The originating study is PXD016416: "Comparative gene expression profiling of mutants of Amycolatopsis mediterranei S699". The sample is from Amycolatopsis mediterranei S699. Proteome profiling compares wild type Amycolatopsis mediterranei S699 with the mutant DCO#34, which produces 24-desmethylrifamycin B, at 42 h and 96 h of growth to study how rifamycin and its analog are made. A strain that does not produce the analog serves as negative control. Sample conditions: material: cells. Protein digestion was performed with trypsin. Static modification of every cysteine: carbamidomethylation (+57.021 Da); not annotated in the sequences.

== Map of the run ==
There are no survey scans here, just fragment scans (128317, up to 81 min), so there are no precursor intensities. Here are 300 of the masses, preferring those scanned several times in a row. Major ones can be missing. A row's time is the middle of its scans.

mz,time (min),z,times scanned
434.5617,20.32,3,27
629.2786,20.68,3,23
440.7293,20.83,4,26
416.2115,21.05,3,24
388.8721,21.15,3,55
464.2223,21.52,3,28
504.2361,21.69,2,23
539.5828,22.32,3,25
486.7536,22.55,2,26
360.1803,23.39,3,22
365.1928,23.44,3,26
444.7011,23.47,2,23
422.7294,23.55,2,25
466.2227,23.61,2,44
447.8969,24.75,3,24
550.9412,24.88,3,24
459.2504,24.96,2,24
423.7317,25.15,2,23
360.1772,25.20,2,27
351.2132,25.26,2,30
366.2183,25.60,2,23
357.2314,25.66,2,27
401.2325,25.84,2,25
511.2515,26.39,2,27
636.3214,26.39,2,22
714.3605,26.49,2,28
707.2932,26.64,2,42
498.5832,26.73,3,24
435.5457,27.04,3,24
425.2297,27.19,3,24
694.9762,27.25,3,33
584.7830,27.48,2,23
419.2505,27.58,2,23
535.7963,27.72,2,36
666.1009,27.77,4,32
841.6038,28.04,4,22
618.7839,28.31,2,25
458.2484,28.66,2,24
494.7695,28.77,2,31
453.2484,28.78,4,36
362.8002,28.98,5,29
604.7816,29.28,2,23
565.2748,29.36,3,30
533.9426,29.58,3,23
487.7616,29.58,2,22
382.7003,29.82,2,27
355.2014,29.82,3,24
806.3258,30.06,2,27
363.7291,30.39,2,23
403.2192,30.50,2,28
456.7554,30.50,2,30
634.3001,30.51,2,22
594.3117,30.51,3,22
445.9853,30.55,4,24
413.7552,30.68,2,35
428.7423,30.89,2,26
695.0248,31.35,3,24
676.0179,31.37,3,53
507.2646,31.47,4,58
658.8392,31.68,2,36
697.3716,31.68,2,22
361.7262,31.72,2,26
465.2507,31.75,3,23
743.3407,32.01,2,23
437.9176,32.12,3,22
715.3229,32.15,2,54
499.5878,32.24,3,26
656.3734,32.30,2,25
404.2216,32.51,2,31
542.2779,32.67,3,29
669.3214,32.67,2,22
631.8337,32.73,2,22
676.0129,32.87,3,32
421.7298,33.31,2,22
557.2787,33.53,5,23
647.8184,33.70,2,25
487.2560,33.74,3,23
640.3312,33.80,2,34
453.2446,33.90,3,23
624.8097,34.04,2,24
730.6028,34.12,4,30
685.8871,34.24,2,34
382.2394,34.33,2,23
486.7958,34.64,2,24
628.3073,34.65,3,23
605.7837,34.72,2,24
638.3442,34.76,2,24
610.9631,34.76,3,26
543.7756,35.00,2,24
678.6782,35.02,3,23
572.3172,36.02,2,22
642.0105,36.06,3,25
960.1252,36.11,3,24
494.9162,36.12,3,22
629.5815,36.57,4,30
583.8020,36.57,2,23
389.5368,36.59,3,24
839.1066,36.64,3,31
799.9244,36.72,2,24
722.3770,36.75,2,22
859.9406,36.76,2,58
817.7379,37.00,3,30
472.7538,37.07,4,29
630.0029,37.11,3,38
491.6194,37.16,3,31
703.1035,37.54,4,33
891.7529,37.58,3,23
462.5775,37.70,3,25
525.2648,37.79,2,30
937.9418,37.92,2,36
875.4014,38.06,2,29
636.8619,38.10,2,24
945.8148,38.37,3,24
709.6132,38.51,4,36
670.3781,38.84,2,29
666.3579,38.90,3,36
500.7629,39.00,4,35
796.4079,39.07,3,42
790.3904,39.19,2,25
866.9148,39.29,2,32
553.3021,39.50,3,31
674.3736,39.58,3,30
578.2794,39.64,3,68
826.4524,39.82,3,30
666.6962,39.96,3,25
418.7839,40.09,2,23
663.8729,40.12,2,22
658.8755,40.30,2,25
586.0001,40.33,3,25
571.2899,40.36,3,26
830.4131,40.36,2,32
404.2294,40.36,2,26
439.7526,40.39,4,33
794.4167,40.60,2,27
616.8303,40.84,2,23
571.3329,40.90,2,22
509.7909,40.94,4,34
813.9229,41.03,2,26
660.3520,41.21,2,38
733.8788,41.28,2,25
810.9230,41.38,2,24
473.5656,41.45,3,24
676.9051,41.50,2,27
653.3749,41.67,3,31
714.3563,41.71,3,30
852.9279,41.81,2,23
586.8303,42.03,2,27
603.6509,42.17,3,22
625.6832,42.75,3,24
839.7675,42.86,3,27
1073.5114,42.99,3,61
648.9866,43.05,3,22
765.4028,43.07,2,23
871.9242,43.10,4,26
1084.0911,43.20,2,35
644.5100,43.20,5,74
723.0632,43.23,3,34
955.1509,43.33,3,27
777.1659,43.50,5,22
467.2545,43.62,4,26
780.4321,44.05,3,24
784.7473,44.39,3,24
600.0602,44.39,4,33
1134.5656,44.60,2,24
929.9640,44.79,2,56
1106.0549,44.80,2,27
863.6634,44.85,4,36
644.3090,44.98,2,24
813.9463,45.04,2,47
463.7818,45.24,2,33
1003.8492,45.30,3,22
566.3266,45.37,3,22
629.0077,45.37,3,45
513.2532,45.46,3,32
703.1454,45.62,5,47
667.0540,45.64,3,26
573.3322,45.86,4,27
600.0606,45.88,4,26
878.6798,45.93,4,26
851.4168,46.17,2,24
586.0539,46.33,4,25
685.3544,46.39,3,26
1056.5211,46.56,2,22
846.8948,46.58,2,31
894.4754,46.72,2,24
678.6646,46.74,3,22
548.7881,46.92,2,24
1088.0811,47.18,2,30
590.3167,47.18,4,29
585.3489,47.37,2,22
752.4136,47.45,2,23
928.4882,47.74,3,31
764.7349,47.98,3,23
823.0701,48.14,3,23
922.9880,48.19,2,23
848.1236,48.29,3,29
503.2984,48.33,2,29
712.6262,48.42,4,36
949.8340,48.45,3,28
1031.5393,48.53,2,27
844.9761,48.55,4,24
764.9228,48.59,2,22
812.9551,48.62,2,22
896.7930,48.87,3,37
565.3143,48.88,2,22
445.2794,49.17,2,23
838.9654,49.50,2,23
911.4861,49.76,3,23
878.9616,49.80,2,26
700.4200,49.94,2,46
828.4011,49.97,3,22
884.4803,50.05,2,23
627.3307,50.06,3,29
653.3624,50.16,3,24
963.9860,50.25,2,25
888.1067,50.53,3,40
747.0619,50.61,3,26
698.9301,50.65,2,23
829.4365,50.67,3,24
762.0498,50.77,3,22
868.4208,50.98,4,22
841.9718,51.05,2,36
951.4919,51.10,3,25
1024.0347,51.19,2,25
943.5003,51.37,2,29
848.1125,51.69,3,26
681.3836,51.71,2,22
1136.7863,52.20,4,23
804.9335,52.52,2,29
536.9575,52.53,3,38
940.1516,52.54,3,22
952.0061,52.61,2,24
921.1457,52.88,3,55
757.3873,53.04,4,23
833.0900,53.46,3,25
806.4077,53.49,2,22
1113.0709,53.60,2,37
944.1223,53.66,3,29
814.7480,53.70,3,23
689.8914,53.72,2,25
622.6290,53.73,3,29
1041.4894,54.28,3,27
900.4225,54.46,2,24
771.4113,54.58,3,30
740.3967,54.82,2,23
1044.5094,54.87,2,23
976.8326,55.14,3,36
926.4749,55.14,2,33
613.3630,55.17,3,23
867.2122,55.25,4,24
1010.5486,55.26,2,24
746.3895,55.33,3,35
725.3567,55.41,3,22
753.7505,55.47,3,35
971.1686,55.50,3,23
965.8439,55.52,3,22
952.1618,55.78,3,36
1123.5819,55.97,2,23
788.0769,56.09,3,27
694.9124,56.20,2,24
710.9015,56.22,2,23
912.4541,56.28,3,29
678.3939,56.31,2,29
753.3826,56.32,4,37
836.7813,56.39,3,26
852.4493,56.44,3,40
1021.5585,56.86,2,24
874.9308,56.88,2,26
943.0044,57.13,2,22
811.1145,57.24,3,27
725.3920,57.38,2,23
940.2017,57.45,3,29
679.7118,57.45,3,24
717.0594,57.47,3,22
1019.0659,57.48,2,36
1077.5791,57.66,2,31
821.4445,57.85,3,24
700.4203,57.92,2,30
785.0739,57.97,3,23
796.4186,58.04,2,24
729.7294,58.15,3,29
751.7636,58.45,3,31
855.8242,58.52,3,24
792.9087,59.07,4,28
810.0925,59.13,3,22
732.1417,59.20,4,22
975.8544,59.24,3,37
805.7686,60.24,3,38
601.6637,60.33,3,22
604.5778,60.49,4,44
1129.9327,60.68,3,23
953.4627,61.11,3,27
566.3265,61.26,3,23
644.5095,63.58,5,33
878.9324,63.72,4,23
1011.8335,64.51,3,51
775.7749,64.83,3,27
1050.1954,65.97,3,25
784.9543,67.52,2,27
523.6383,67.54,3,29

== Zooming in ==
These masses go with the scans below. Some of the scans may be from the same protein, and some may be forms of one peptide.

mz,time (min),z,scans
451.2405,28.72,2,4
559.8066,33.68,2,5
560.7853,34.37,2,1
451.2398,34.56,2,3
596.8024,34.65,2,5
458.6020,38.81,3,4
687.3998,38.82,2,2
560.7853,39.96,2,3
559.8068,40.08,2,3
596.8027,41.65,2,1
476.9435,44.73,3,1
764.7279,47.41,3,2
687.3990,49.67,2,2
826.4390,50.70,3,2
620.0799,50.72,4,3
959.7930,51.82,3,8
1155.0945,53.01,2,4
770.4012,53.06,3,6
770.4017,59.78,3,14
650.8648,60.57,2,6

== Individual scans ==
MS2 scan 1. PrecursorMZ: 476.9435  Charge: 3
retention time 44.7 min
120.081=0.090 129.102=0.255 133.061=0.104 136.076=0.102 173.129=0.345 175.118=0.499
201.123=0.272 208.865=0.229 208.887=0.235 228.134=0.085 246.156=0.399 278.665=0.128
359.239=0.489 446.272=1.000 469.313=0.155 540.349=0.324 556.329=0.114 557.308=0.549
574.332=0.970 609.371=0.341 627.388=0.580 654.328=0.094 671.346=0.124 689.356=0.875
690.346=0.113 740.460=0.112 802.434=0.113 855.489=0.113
Possible sequences:
  KNLLASLDQSLAR | 0.99
Peak annotations: 175.12 = y1; 246.16 = y2; 359.24 = y3; 446.27 = y4; 574.33 = y5; 689.36 = y6; 802.43 = y7; 469.31 = b4; 540.35 = b5; 627.39 = b6; 740.46 = b7; 855.49 = b8; 556.33 = y5-H2O; 557.31 = y5-NH3; 278.67 = y5-H2O++; 671.35 = y6-H2O; 609.37 = b6-H2O; 173.13 = int. SL-CO; 201.12 = int. SL; 228.13 = int. NL

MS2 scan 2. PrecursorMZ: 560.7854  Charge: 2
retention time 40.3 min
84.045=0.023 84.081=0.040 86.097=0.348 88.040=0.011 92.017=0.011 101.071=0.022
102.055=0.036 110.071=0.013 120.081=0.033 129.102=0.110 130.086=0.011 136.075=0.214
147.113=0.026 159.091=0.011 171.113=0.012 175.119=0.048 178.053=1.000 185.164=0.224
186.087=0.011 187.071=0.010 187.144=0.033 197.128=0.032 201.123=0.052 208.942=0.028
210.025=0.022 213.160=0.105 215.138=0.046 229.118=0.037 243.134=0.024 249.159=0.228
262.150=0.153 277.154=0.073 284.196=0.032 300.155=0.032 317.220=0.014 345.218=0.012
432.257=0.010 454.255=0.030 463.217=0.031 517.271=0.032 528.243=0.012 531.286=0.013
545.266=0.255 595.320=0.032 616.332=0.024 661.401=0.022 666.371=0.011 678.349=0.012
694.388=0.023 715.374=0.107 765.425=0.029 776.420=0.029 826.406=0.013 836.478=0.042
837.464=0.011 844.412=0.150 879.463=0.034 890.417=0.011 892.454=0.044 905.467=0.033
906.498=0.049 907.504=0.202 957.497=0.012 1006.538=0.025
Possible sequences:
  YLEGIPADSR | 0.99
Peak annotations: 175.12 = y1; 262.15 = y2; 545.27 = y5; 715.37 = y7; 844.41 = y8; 957.50 = y9; 277.15 = b2; 463.22 = b4; 528.24 = y5-NH3; 826.41 = y8-H2O; 249.16 = a2; 300.16 = int. LEG; 84.05 = immonium E-H2O; 86.10 = immonium L/I; 88.04 = immonium D; 102.06 = immonium E; 136.08 = immonium Y

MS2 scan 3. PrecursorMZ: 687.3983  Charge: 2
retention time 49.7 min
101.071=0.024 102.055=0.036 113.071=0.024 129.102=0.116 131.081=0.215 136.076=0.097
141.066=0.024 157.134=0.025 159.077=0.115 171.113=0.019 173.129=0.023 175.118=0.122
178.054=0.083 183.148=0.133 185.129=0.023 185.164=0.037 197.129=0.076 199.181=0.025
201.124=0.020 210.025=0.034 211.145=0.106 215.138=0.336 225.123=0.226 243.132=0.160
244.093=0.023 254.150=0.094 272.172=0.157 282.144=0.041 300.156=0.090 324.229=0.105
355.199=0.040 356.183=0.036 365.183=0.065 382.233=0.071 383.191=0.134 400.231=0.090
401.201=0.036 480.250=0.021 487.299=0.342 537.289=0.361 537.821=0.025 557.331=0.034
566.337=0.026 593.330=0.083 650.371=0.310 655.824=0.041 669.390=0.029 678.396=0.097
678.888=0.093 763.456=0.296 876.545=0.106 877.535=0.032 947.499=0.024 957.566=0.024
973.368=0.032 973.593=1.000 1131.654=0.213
Possible sequences:
  ELGTPLLIHQPR | 0.99
Peak annotations: 175.12 = y1; 272.17 = y2; 400.23 = y3; 537.29 = y4; 650.37 = y5; 763.46 = y6; 382.23 = y6++; 876.55 = y7; 973.59 = y8; 487.30 = y8++; 537.82 = y9++; 1131.65 = y10; 566.34 = y10++; 243.13 = b2; 300.16 = b3; 401.20 = b4; 557.33 = y10-H2O++; 225.12 = b2-H2O; 282.14 = b3-H2O; 383.19 = b4-H2O; 480.25 = b5-H2O; 593.33 = b6-H2O; 102.06 = a1; 215.14 = a2; 678.40 = prec-H2O++; 678.89 = prec-NH3++; 131.08 = int. GT-CO; 141.07 = int. GT-H2O; 159.08 = int. GT; 171.11 = int. LG; 183.15 = int. PL-CO; 211.15 = int. PL; 324.23 = int. PLL; 101.07 = immonium Q

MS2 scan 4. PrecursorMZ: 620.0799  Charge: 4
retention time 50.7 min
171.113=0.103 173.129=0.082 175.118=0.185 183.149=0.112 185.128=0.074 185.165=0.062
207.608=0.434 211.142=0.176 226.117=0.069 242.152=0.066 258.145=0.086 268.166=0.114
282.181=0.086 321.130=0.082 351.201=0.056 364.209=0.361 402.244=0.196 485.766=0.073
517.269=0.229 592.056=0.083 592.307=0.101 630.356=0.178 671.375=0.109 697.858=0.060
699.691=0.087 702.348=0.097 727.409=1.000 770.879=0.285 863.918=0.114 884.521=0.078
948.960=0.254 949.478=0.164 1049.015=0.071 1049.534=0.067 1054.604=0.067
Possible sequences:
  LPAVSLGLWHNFGDDKPLDVQR | 0.99
Peak annotations: 175.12 = y1; 402.24 = y3; 517.27 = y4; 630.36 = y5; 727.41 = y6; 364.21 = y6++; 485.77 = y8++; 702.35 = y12++; 770.88 = y13++; 863.92 = y14++; 948.96 = y16++; 1049.02 = y18++; 699.69 = y18+++; 211.14 = b2; 282.18 = b3; 183.15 = a2; 171.11 = int. AV; 258.15 = int. AVS; 268.17 = int. PAV

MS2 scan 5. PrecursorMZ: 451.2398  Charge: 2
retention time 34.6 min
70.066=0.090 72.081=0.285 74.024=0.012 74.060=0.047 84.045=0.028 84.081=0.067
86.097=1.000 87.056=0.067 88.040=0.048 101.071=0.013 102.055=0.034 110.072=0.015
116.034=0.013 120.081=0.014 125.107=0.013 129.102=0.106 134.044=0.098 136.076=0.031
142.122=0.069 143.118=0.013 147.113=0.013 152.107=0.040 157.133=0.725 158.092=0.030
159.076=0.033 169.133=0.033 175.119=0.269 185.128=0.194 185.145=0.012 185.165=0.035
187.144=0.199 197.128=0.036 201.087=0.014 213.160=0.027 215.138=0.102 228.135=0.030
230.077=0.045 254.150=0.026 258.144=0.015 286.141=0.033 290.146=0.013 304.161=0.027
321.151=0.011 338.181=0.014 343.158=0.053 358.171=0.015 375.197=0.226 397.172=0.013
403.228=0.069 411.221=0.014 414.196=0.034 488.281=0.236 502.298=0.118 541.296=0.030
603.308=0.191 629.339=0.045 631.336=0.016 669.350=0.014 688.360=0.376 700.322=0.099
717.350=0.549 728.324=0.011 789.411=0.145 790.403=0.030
Possible sequences:
  ALNDIAER | 0.99
Peak annotations: 175.12 = y1; 304.16 = y2; 375.20 = y3; 488.28 = y4; 603.31 = y5; 717.35 = y6; 185.13 = b2; 414.20 = b4; 158.09 = y1-NH3; 358.17 = y3-NH3; 700.32 = y6-NH3; 397.17 = b4-NH3; 157.13 = a2; 201.09 = int. AE; 228.14 = int. LN; 230.08 = int. ND; 343.16 = int. LND; 84.05 = immonium E-H2O; 86.10 = immonium L/I; 87.06 = immonium N; 88.04 = immonium D; 102.06 = immonium E
Probably co-isolated: LTGEVIDR (2+, m/z 451.75): 215.14 = b2; 290.15 = y2; 403.23 = y3; 502.30 = y4; 631.34 = y5; 688.36 = y6; 789.41 = y7

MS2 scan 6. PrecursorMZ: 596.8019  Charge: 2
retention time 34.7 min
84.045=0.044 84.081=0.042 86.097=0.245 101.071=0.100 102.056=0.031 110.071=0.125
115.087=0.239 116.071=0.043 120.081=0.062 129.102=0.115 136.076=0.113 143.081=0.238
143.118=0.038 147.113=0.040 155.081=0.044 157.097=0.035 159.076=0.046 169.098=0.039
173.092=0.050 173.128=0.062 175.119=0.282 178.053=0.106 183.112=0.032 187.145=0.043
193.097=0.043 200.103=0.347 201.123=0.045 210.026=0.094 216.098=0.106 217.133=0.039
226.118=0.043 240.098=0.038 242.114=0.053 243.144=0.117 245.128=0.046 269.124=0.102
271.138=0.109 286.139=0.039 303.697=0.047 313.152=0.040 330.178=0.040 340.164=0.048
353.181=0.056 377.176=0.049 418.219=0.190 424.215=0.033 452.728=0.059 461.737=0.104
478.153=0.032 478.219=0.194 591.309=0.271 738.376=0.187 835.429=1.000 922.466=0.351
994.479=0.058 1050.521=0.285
Possible sequences:
  AAGASPFLTSDR | 0.99
Peak annotations: 175.12 = y1; 377.18 = y3; 478.22 = y4; 591.31 = y5; 738.38 = y6; 835.43 = y7; 418.22 = y7++; 922.47 = y8; 461.74 = y8++; 1050.52 = y10; 143.08 = b2; 200.10 = b3; 271.14 = b4; 452.73 = y8-H2O++; 340.16 = b5-H2O; 115.09 = a2; 243.14 = a4; 159.08 = int. AS; 216.10 = int. GAS; 217.13 = int. PF-CO; 245.13 = int. PF; 313.15 = int. GASP; 86.10 = immonium L/I; 120.08 = immonium F

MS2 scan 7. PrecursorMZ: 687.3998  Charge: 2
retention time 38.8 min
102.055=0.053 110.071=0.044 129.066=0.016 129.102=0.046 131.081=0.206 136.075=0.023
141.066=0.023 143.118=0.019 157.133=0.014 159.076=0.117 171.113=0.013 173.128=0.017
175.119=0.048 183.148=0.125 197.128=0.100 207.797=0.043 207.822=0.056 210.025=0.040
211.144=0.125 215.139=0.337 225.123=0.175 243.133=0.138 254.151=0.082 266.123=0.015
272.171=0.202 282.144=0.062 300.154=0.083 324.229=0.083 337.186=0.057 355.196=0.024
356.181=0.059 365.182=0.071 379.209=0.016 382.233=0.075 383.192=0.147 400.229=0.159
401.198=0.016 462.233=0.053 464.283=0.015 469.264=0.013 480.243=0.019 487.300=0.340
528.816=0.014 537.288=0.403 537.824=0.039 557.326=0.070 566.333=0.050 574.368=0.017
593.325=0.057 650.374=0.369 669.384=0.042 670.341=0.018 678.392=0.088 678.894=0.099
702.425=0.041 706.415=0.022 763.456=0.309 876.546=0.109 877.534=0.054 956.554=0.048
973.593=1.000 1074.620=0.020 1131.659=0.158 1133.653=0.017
The same precursor as scan 3, but 11 min earlier. Shared peaks include that scan's y6, y6++, y7, y8, y8++, y9++, y10 and y10++.
Possible sequences:
  ELGTPLLIHQPR | 0.99
Peak annotations: 175.12 = y1; 272.17 = y2; 400.23 = y3; 537.29 = y4; 650.37 = y5; 763.46 = y6; 382.23 = y6++; 876.55 = y7; 973.59 = y8; 487.30 = y8++; 537.82 = y9++; 1131.66 = y10; 566.33 = y10++; 243.13 = b2; 300.15 = b3; 401.20 = b4; 528.82 = y9-H2O++; 557.33 = y10-H2O++; 225.12 = b2-H2O; 282.14 = b3-H2O; 383.19 = b4-H2O; 480.24 = b5-H2O; 593.33 = b6-H2O; 706.42 = b7-H2O; 956.55 = b9-H2O; 102.06 = a1; 215.14 = a2; 678.39 = prec-H2O++; 131.08 = int. GT-CO; 141.07 = int. GT-H2O; 143.12 = int. LG-CO; 159.08 = int. GT; 171.11 = int. LG; 183.15 = int. PL-CO; 211.14 = int. PL; 266.12 = int. HQ; 324.23 = int. PLL; 379.21 = int. IHQ; 574.37 = int. PLLIH; 702.43 = int. PLLIHQ; 110.07 = immonium H; 678.89 = prec-H2O++ isotope

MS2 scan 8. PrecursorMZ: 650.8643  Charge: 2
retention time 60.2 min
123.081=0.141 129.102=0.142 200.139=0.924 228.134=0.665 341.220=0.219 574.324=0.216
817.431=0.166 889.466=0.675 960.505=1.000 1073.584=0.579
Possible sequences:
  NLLASLDQSLAR | 0.90
Peak annotations: 574.32 = y5; 889.47 = y8; 960.51 = y9; 1073.58 = y10; 228.13 = b2; 341.22 = b3; 200.14 = a2

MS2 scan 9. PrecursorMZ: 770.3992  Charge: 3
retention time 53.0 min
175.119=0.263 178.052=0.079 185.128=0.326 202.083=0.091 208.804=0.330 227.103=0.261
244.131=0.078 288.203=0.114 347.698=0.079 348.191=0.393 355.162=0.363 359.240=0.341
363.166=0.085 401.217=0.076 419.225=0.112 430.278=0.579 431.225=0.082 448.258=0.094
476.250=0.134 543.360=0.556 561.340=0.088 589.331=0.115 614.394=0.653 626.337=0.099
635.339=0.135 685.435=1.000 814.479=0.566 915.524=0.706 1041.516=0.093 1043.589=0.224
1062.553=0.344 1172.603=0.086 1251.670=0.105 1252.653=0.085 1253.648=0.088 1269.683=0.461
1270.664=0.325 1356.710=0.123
Possible sequences:
  ALYAGISNYSPEQTEAALAALR | 0.99
Peak annotations: 175.12 = y1; 288.20 = y2; 359.24 = y3; 430.28 = y4; 543.36 = y5; 614.39 = y6; 685.44 = y7; 814.48 = y8; 915.52 = y9; 1043.59 = y10; 1269.68 = y12; 635.34 = y12++; 1356.71 = y13; 185.13 = b2; 348.19 = b3; 419.23 = b4; 476.25 = b5; 589.33 = b6; 1251.67 = y12-H2O; 1252.65 = y12-NH3; 626.34 = y12-H2O++; 401.22 = b4-H2O; 448.26 = a5; 561.34 = a6; 202.08 = int. SN; 227.10 = int. PE; 355.16 = int. PEQ; 1253.65 = y12-NH3 isotope

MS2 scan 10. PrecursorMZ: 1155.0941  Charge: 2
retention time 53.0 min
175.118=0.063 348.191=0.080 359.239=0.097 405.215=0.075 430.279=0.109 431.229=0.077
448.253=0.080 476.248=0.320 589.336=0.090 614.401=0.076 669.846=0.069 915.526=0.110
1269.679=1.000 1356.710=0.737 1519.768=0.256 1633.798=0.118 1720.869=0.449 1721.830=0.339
The same neutral mass as scan 9, at another charge and at about the same time. The peaks in common include that scan's b6, y1, y3, y4, y6, y9, y12 and y13.
Possible sequences:
  ALYAGISNYSPEQTEAALAALR | 0.99
Peak annotations: 175.12 = y1; 359.24 = y3; 430.28 = y4; 614.40 = y6; 915.53 = y9; 1269.68 = y12; 1356.71 = y13; 1519.77 = y14; 1633.80 = y15; 1720.87 = y16; 348.19 = b3; 476.25 = b5; 589.34 = b6; 669.85 = y13-H2O++; 448.25 = a5; 405.22 = int. LYAG

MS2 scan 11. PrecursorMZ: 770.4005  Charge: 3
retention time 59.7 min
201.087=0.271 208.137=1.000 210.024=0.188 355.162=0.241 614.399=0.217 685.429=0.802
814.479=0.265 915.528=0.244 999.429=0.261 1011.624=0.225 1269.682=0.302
The same precursor as scan 9, but 7 min later. Recurring here: scan 9's y6, y8, y9 and y12.
Possible sequences:
  ALYAGISNYSPEQTEAALAALR | 0.60
  none of these | 0.40
Peak annotations: 614.40 = y6; 814.48 = y8; 915.53 = y9; 1269.68 = y12; 201.09 = int. EA; 355.16 = int. PEQ

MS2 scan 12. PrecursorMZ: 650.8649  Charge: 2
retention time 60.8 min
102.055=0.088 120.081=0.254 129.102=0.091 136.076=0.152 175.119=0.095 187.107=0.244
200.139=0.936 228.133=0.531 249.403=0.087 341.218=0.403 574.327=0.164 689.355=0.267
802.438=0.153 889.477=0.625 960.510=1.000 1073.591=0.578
Same precursor as scan 8. The peaks in common include scan 8's b2, b3, y5, y8, y9 and y10.
Possible sequences:
  NLLASLDQSLAR | 0.99
Peak annotations: 175.12 = y1; 574.33 = y5; 689.36 = y6; 802.44 = y7; 889.48 = y8; 960.51 = y9; 1073.59 = y10; 228.13 = b2; 341.22 = b3; 200.14 = a2

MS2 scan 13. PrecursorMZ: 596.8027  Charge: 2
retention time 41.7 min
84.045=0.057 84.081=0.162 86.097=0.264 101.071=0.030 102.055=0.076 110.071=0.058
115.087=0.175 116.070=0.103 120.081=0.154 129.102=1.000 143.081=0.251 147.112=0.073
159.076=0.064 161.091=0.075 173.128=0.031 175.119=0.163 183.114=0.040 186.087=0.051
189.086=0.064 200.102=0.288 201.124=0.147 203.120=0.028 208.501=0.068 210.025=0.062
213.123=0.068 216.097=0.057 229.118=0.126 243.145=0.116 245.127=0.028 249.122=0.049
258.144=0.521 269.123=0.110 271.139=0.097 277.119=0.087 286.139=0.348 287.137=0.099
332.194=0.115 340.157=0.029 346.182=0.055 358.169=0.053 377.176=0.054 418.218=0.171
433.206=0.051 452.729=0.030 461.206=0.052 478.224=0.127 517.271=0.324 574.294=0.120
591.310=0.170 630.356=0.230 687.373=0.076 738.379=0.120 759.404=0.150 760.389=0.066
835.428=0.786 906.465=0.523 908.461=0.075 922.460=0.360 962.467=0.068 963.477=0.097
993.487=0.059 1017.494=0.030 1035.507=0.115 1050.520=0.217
The same precursor as scan 6, but 7 min later. The peaks in common include scan 6's y3, y4, y5, y6, y7, y7++, y8 and y10.
Possible sequences:
  AAGASPFLTSDR | 0.99
Peak annotations: 175.12 = y1; 377.18 = y3; 478.22 = y4; 591.31 = y5; 738.38 = y6; 835.43 = y7; 418.22 = y7++; 922.46 = y8; 993.49 = y9; 1050.52 = y10; 143.08 = b2; 200.10 = b3; 271.14 = b4; 358.17 = b5; 452.73 = y8-H2O++; 340.16 = b5-H2O; 115.09 = a2; 243.15 = a4; 216.10 = int. GAS; 86.10 = immonium L/I; 120.08 = immonium F

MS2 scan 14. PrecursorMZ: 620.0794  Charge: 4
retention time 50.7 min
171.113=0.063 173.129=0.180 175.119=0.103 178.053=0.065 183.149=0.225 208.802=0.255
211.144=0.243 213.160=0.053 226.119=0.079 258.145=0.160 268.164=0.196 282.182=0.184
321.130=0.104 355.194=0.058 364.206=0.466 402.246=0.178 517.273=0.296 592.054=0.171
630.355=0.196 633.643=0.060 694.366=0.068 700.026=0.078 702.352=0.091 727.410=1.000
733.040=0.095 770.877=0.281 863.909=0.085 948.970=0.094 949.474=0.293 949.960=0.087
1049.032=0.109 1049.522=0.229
Same precursor as scan 4 and at about the same time. Shared peaks include scan 4's y5, y6, y6++, y12++, y13++, y14++, y16++ and y18++.
Possible sequences:
  LPAVSLGLWHNFGDDKPLDVQR | 0.99
Peak annotations: 175.12 = y1; 402.25 = y3; 517.27 = y4; 630.36 = y5; 727.41 = y6; 364.21 = y6++; 702.35 = y12++; 770.88 = y13++; 863.91 = y14++; 948.97 = y16++; 1049.03 = y18++; 211.14 = b2; 282.18 = b3; 183.15 = a2; 171.11 = int. AV; 258.15 = int. AVS; 268.16 = int. PAV

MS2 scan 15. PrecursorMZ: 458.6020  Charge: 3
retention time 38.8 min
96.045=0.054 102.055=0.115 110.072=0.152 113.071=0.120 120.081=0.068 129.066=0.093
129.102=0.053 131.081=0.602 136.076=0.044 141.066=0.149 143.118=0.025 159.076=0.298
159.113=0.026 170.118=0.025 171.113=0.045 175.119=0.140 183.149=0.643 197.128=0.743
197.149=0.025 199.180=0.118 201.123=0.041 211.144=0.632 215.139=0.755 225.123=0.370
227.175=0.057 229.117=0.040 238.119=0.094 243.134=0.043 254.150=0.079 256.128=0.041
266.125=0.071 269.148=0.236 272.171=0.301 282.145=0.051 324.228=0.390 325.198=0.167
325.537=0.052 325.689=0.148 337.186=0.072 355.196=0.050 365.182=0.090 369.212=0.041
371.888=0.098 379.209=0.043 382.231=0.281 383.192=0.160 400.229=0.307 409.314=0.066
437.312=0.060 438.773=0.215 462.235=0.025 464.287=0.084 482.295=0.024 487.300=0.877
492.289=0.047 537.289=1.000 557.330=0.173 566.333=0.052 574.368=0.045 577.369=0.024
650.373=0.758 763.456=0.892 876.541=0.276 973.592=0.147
Same neutral mass as scan 7, at another charge and at about the same time. Shared peaks include scan 7's y4, y5, y6, y6++, y7, y8, y8++ and y10++.
Possible sequences:
  ELGTPLLIHQPR | 0.99
Peak annotations: 175.12 = y1; 272.17 = y2; 400.23 = y3; 537.29 = y4; 269.15 = y4++; 650.37 = y5; 325.69 = y5++; 763.46 = y6; 382.23 = y6++; 876.54 = y7; 438.77 = y7++; 973.59 = y8; 487.30 = y8++; 566.33 = y10++; 243.13 = b2; 557.33 = y10-H2O++; 225.12 = b2-H2O; 282.15 = b3-H2O; 383.19 = b4-H2O; 102.06 = a1; 215.14 = a2; 131.08 = int. GT-CO; 141.07 = int. GT-H2O; 143.12 = int. LG-CO; 159.08 = int. GT; 171.11 = int. LG; 183.15 = int. PL-CO; 199.18 = int. LL-CO; 211.14 = int. PL; 227.18 = int. LL; 238.12 = int. GTP-H2O; 256.13 = int. GTP; 266.13 = int. HQ; 324.23 = int. PLL; 369.21 = int. LGTP; 379.21 = int. IHQ; 437.31 = int. PLLI; 492.29 = int. LIHQ; 574.37 = int. PLLIH; 110.07 = immonium H

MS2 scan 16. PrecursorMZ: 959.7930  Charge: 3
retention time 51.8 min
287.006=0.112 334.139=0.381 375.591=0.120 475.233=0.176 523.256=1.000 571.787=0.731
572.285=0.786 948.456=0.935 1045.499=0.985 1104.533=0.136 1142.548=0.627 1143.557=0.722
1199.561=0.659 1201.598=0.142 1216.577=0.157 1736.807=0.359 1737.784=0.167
Possible sequences:
  AFDLGVTHFDLANNYGPPPGSAEAGFGR | 0.60
  none of these | 0.40
Peak annotations: 948.46 = y10; 1045.50 = y11; 523.26 = y11++; 1142.55 = y12; 571.79 = y12++; 1199.56 = y13; 334.14 = b3; 1216.58 = b11; 572.29 = y12++ isotope; 1143.56 = y12 isotope

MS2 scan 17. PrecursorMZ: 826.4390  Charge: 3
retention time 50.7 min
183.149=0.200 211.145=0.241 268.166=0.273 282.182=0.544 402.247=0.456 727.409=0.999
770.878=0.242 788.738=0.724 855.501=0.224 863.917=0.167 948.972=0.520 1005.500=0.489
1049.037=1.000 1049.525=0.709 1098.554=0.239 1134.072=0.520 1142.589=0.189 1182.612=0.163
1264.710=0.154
Same neutral mass as scan 4, at another charge and at about the same time. Recurring here: scan 4's b2, b3, y3, y6, y13++, y14++, y16++ and y18++.
Possible sequences:
  LPAVSLGLWHNFGDDKPLDVQR | 0.99
Peak annotations: 402.25 = y3; 727.41 = y6; 855.50 = y7; 1142.59 = y10; 770.88 = y13++; 863.92 = y14++; 948.97 = y16++; 1005.50 = y17++; 1049.04 = y18++; 1098.55 = y19++; 1134.07 = y20++; 1182.61 = y21++; 788.74 = y21+++; 211.15 = b2; 282.18 = b3; 183.15 = a2; 268.17 = int. PAV

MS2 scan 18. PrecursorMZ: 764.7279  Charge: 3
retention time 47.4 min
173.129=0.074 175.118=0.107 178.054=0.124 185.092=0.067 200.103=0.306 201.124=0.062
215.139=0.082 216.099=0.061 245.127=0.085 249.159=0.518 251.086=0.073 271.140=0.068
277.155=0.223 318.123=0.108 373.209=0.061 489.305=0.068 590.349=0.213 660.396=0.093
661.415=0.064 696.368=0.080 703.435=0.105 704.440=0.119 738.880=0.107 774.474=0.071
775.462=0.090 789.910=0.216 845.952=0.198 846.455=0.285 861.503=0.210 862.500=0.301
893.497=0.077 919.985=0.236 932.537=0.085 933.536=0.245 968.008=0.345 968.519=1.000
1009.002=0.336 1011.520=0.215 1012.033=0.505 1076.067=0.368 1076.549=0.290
Against scan 13, the neutral mass is about 1099.57 Da heavier. Shared peaks include scan 13's b3, b4 and y1. Shifted by that mass, divided by the ion's charge: that scan's y7++ to 968.01 (y17++ here).
Possible sequences:
  AAGASPFLTSDRLTEDTLATVR | 0.85
  YLTENTHGGGDTLASAITASLAK picked at isotope +1 | 0.05
Peak annotations for the first candidate: 175.12 = y1; 660.40 = y6; 738.88 = y13++; 845.95 = y15++; 968.01 = y17++; 1011.52 = y18++; 200.10 = b3; 271.14 = b4; 846.46 = y15++ isotope

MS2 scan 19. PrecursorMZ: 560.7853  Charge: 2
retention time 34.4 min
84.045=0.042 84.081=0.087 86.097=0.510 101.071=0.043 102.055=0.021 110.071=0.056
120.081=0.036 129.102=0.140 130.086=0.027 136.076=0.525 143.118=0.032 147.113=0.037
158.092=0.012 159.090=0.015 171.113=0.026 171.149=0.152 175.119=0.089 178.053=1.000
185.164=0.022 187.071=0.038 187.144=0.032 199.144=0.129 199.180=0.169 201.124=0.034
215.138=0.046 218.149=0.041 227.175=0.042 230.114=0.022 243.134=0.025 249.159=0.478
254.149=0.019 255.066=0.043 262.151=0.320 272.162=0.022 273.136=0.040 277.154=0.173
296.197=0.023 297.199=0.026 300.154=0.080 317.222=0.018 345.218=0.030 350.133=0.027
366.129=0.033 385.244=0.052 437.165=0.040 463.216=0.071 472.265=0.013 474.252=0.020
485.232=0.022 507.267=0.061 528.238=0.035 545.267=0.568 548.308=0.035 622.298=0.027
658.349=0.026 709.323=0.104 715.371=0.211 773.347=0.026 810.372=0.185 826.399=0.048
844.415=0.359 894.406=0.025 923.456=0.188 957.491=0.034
Same precursor as scan 2, but 6 min earlier. Shared peaks include scan 2's b2, b4, y1, y2, y5, y7, y8 and y9.
Possible sequences:
  YLEGIPADSR | 0.99
Peak annotations: 175.12 = y1; 262.15 = y2; 545.27 = y5; 273.14 = y5++; 658.35 = y6; 715.37 = y7; 844.42 = y8; 957.49 = y9; 277.15 = b2; 463.22 = b4; 158.09 = y1-NH3; 528.24 = y5-NH3; 826.40 = y8-H2O; 249.16 = a2; 143.12 = int. GI-CO; 171.11 = int. GI; 187.07 = int. EG; 215.14 = int. LE-CO; 243.13 = int. LE; 300.15 = int. LEG; 84.05 = immonium E-H2O; 86.10 = immonium L/I; 102.06 = immonium E; 136.08 = immonium Y
Probably co-isolated: VVITSDGQFR (2+, m/z 561.30): 199.14 = b2; 507.27 = y4; 622.30 = y5; 709.32 = y6; 810.37 = y7; 923.46 = y8

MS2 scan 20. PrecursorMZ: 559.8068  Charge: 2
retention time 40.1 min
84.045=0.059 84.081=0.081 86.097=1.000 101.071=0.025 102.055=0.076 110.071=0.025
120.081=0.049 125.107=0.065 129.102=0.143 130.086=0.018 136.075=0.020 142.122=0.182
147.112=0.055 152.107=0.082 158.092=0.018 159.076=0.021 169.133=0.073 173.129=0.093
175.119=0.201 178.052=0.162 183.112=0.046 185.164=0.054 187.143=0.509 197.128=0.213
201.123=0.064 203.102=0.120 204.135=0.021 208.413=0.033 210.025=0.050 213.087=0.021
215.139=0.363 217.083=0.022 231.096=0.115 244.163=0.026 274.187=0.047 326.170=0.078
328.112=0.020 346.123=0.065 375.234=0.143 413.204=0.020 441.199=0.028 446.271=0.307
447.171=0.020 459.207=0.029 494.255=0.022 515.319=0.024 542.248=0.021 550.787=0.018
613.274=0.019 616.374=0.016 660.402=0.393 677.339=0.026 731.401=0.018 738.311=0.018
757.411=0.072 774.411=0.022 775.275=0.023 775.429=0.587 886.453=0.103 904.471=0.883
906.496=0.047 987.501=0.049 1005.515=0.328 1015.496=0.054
Possible sequences:
  LTEDTLATVR | 0.99
Peak annotations: 175.12 = y1; 274.19 = y2; 375.23 = y3; 446.27 = y4; 660.40 = y6; 775.43 = y7; 904.47 = y8; 1005.52 = y9; 215.14 = b2; 459.21 = b4; 158.09 = y1-NH3; 886.45 = y8-H2O; 987.50 = y9-H2O; 494.26 = y9-H2O++; 197.13 = b2-H2O; 326.17 = b3-H2O; 441.20 = b4-H2O; 542.25 = b5-H2O; 187.14 = a2; 173.13 = int. TV-CO; 183.11 = int. TV-H2O; 201.12 = int. TV; 203.10 = int. TE-CO; 213.09 = int. TE-H2O; 217.08 = int. DT; 231.10 = int. TE; 328.11 = int. TED-H2O; 346.12 = int. TED; 447.17 = int. TEDT; 84.05 = immonium E-H2O; 86.10 = immonium L/I; 102.06 = immonium E

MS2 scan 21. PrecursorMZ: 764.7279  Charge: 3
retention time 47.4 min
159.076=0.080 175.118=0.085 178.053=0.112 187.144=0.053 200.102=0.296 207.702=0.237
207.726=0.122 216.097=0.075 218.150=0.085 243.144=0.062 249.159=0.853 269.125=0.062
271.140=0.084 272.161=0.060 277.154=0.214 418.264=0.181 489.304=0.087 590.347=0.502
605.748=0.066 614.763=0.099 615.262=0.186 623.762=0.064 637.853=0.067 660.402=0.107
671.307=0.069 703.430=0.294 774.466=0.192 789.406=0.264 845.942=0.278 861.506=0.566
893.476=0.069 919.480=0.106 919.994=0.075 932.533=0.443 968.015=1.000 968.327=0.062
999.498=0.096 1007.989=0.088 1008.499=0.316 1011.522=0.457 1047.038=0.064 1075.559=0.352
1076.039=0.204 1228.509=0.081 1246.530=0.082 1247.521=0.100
Possible sequences:
  AAGASPFLTSDRLTEDTLATVR | 0.50
  YLTENTHGGGDTLASAITASLAK picked at isotope +1 | 0.40
Peak annotations for the first candidate: 175.12 = y1; 660.40 = y6; 637.85 = y11++; 789.41 = y14++; 845.94 = y15++; 919.48 = y16++; 968.02 = y17++; 1011.52 = y18++; 1047.04 = y19++; 1075.56 = y20++; 200.10 = b3; 271.14 = b4; 243.14 = a4; 216.10 = int. GAS; 272.16 = int. ATV

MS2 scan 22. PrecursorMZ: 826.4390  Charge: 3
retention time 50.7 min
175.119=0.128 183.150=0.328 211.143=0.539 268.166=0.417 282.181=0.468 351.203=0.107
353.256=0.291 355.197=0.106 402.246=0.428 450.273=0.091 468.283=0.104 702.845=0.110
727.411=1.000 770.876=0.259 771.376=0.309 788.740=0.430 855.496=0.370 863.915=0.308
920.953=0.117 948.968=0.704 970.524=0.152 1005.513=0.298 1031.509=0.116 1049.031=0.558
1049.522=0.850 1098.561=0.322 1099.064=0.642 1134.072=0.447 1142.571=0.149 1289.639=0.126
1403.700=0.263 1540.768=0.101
Same precursor as scan 17 and at about the same time. Shared peaks include scan 17's y13++, y14++, y16++, y17++, y18++, y19++, y20++ and y21+++.
Possible sequences:
  LPAVSLGLWHNFGDDKPLDVQR | 0.99
Peak annotations: 175.12 = y1; 402.25 = y3; 727.41 = y6; 855.50 = y7; 970.52 = y8; 1142.57 = y10; 1289.64 = y11; 1403.70 = y12; 1540.77 = y13; 770.88 = y13++; 863.92 = y14++; 948.97 = y16++; 1005.51 = y17++; 1049.03 = y18++; 1098.56 = y19++; 1134.07 = y20++; 788.74 = y21+++; 211.14 = b2; 282.18 = b3; 468.28 = b5; 355.20 = y6-H2O++; 450.27 = b5-H2O; 183.15 = a2; 268.17 = int. PAV; 771.38 = y13++ isotope; 1099.06 = y19++ isotope

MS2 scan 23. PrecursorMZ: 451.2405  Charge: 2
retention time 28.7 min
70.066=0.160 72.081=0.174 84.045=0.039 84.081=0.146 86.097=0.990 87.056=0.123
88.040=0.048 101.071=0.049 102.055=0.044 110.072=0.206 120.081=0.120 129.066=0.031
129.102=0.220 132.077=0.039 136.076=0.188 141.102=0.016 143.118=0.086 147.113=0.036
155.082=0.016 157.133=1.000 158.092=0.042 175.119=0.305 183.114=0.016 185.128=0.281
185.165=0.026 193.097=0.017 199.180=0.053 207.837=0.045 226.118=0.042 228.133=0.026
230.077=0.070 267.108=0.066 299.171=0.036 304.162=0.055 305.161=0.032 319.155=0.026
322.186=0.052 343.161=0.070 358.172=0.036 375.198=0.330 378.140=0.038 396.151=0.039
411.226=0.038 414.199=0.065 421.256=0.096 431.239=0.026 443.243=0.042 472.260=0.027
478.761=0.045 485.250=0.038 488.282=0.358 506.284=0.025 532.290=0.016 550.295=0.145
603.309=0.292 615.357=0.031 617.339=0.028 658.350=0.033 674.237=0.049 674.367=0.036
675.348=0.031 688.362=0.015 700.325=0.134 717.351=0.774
The same precursor as scan 5, but 6 min earlier. Shared peaks include that scan's b2, b4, y1, y2, y3, y4, y5 and y6.
Possible sequences:
  ALNDIAER | 0.99
Peak annotations: 175.12 = y1; 304.16 = y2; 375.20 = y3; 488.28 = y4; 603.31 = y5; 717.35 = y6; 185.13 = b2; 299.17 = b3; 414.20 = b4; 158.09 = y1-NH3; 358.17 = y3-NH3; 700.33 = y6-NH3; 157.13 = a2; 228.13 = int. LN; 230.08 = int. ND; 343.16 = int. LND; 84.05 = immonium E-H2O; 86.10 = immonium L/I; 87.06 = immonium N; 88.04 = immonium D; 102.06 = immonium E
Probably co-isolated: HEEYDKEVFR (3+, m/z 451.21): 267.11 = b2; 322.19 = y2; 396.15 = b3; 421.26 = y3; 550.30 = y4; 674.24 = b5

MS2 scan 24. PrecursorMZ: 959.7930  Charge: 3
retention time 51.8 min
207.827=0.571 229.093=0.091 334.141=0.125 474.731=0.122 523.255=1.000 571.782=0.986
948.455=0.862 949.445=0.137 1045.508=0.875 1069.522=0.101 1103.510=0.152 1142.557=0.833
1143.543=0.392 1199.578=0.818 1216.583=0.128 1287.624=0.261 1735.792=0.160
Possible sequences:
  AFDLGVTHFDLANNYGPPPGSAEAGFGR | 0.90
Peak annotations: 948.46 = y10; 474.73 = y10++; 1045.51 = y11; 523.26 = y11++; 1142.56 = y12; 571.78 = y12++; 1199.58 = y13; 334.14 = b3; 1103.51 = b10; 1216.58 = b11; 1287.62 = b12; 1735.79 = b16; 229.09 = int. NN

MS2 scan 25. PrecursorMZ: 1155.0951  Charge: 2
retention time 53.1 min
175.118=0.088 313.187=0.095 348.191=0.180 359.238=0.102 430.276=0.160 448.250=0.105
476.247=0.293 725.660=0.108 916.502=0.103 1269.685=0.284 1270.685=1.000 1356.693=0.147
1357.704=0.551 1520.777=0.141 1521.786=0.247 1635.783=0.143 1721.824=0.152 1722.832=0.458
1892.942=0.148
The same neutral mass as scan 9, in a different charge state and at about the same time. The peaks in common include scan 9's b3, b5, y1, y3, y4, y12 and y13.
Possible sequences:
  ALYAGISNYSPEQTEAALAALR | 0.90
Peak annotations: 175.12 = y1; 359.24 = y3; 430.28 = y4; 1269.69 = y12; 1356.69 = y13; 348.19 = b3; 476.25 = b5; 448.25 = a5

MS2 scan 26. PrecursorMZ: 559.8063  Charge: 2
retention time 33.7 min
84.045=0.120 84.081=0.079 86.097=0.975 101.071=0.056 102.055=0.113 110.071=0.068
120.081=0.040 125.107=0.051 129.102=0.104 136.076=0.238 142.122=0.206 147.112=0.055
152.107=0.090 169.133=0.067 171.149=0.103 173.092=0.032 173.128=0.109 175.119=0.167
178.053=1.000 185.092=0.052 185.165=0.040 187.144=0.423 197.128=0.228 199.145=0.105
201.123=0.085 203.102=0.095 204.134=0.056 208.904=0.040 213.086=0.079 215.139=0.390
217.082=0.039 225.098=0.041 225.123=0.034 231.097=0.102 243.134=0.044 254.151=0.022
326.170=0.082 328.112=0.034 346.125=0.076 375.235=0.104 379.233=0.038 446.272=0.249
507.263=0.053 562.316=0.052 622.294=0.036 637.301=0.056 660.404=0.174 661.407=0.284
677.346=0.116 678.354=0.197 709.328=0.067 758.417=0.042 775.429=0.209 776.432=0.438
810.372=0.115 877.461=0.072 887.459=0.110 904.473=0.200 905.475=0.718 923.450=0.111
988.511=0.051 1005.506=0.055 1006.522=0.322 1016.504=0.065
Same precursor as scan 20, but 6 min earlier. The peaks in common include scan 20's b2, y1, y3, y4, y6, y7 and y8.
Possible sequences:
  LTEDTLATVR | 0.99
Peak annotations: 175.12 = y1; 375.24 = y3; 446.27 = y4; 660.40 = y6; 775.43 = y7; 904.47 = y8; 215.14 = b2; 197.13 = b2-H2O; 326.17 = b3-H2O; 187.14 = a2; 328.11 = int. TED-H2O; 346.13 = int. TED; 84.05 = immonium E-H2O; 86.10 = immonium L/I; 102.06 = immonium E

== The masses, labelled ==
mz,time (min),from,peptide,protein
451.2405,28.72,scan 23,ALNDIAER,Aldo/keto reductase (A0A9R0NZY6)
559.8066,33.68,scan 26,LTEDTLATVR,Aldo/keto reductase (A0A9R0NZY6)
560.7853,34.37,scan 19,YLEGIPADSR,Aldo/keto reductase (A0A9R0NZY6)
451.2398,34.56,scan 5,ALNDIAER,Aldo/keto reductase (A0A9R0NZY6)
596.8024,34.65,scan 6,AAGASPFLTSDR,Aldo/keto reductase (A0A9R0NZY6)
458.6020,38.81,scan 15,ELGTPLLIHQPR,Aldo/keto reductase (A0A9R0NZY6)
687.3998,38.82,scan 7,ELGTPLLIHQPR,Aldo/keto reductase (A0A9R0NZY6)
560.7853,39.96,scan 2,YLEGIPADSR,Aldo/keto reductase (A0A9R0NZY6)
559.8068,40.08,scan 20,LTEDTLATVR,Aldo/keto reductase (A0A9R0NZY6)
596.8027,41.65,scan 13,AAGASPFLTSDR,Aldo/keto reductase (A0A9R0NZY6)
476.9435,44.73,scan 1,KNLLASLDQSLAR,Aldo/keto reductase (A0A9R0NZY6)
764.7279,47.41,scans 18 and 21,AAGASPFLTSDRLTEDTLATVR,Aldo/keto reductase (A0A9R0NZY6)
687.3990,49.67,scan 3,ELGTPLLIHQPR,Aldo/keto reductase (A0A9R0NZY6)
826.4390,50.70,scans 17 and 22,LPAVSLGLWHNFGDDKPLDVQR,Aldo/keto reductase (A0A9R0NZY6)
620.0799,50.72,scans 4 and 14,LPAVSLGLWHNFGDDKPLDVQR,Aldo/keto reductase (A0A9R0NZY6)
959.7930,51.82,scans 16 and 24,AFDLGVTHFDLANNYGPPPGSAEAGFGR,Aldo/keto reductase (A0A9R0NZY6)
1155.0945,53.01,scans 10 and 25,ALYAGISNYSPEQTEAALAALR,Aldo/keto reductase (A0A9R0NZY6)
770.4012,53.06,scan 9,ALYAGISNYSPEQTEAALAALR,Aldo/keto reductase (A0A9R0NZY6)
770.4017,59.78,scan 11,ALYAGISNYSPEQTEAALAALR (uncertain),"Aldo/keto reductase (A0A9R0NZY6), if the peptide is right"
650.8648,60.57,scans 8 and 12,NLLASLDQSLAR,Aldo/keto reductase (A0A9R0NZY6)

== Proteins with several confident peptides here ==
- Scans 1, 2, 3, 4, 5, 6, 7, 8, 9, 10, 12, 13, 14, 15, 17, 18, 19, 20, 22, 23, 24, 25 and 26: 11 peptides of Aldo/keto reductase (RAM_26420, A0A9R0NZY6). These scans cover residues 26-47, 53-80, 115-127, 163-196 and 234-273 of its 331 residues. Scans 11, 16 and 21 may belong here too.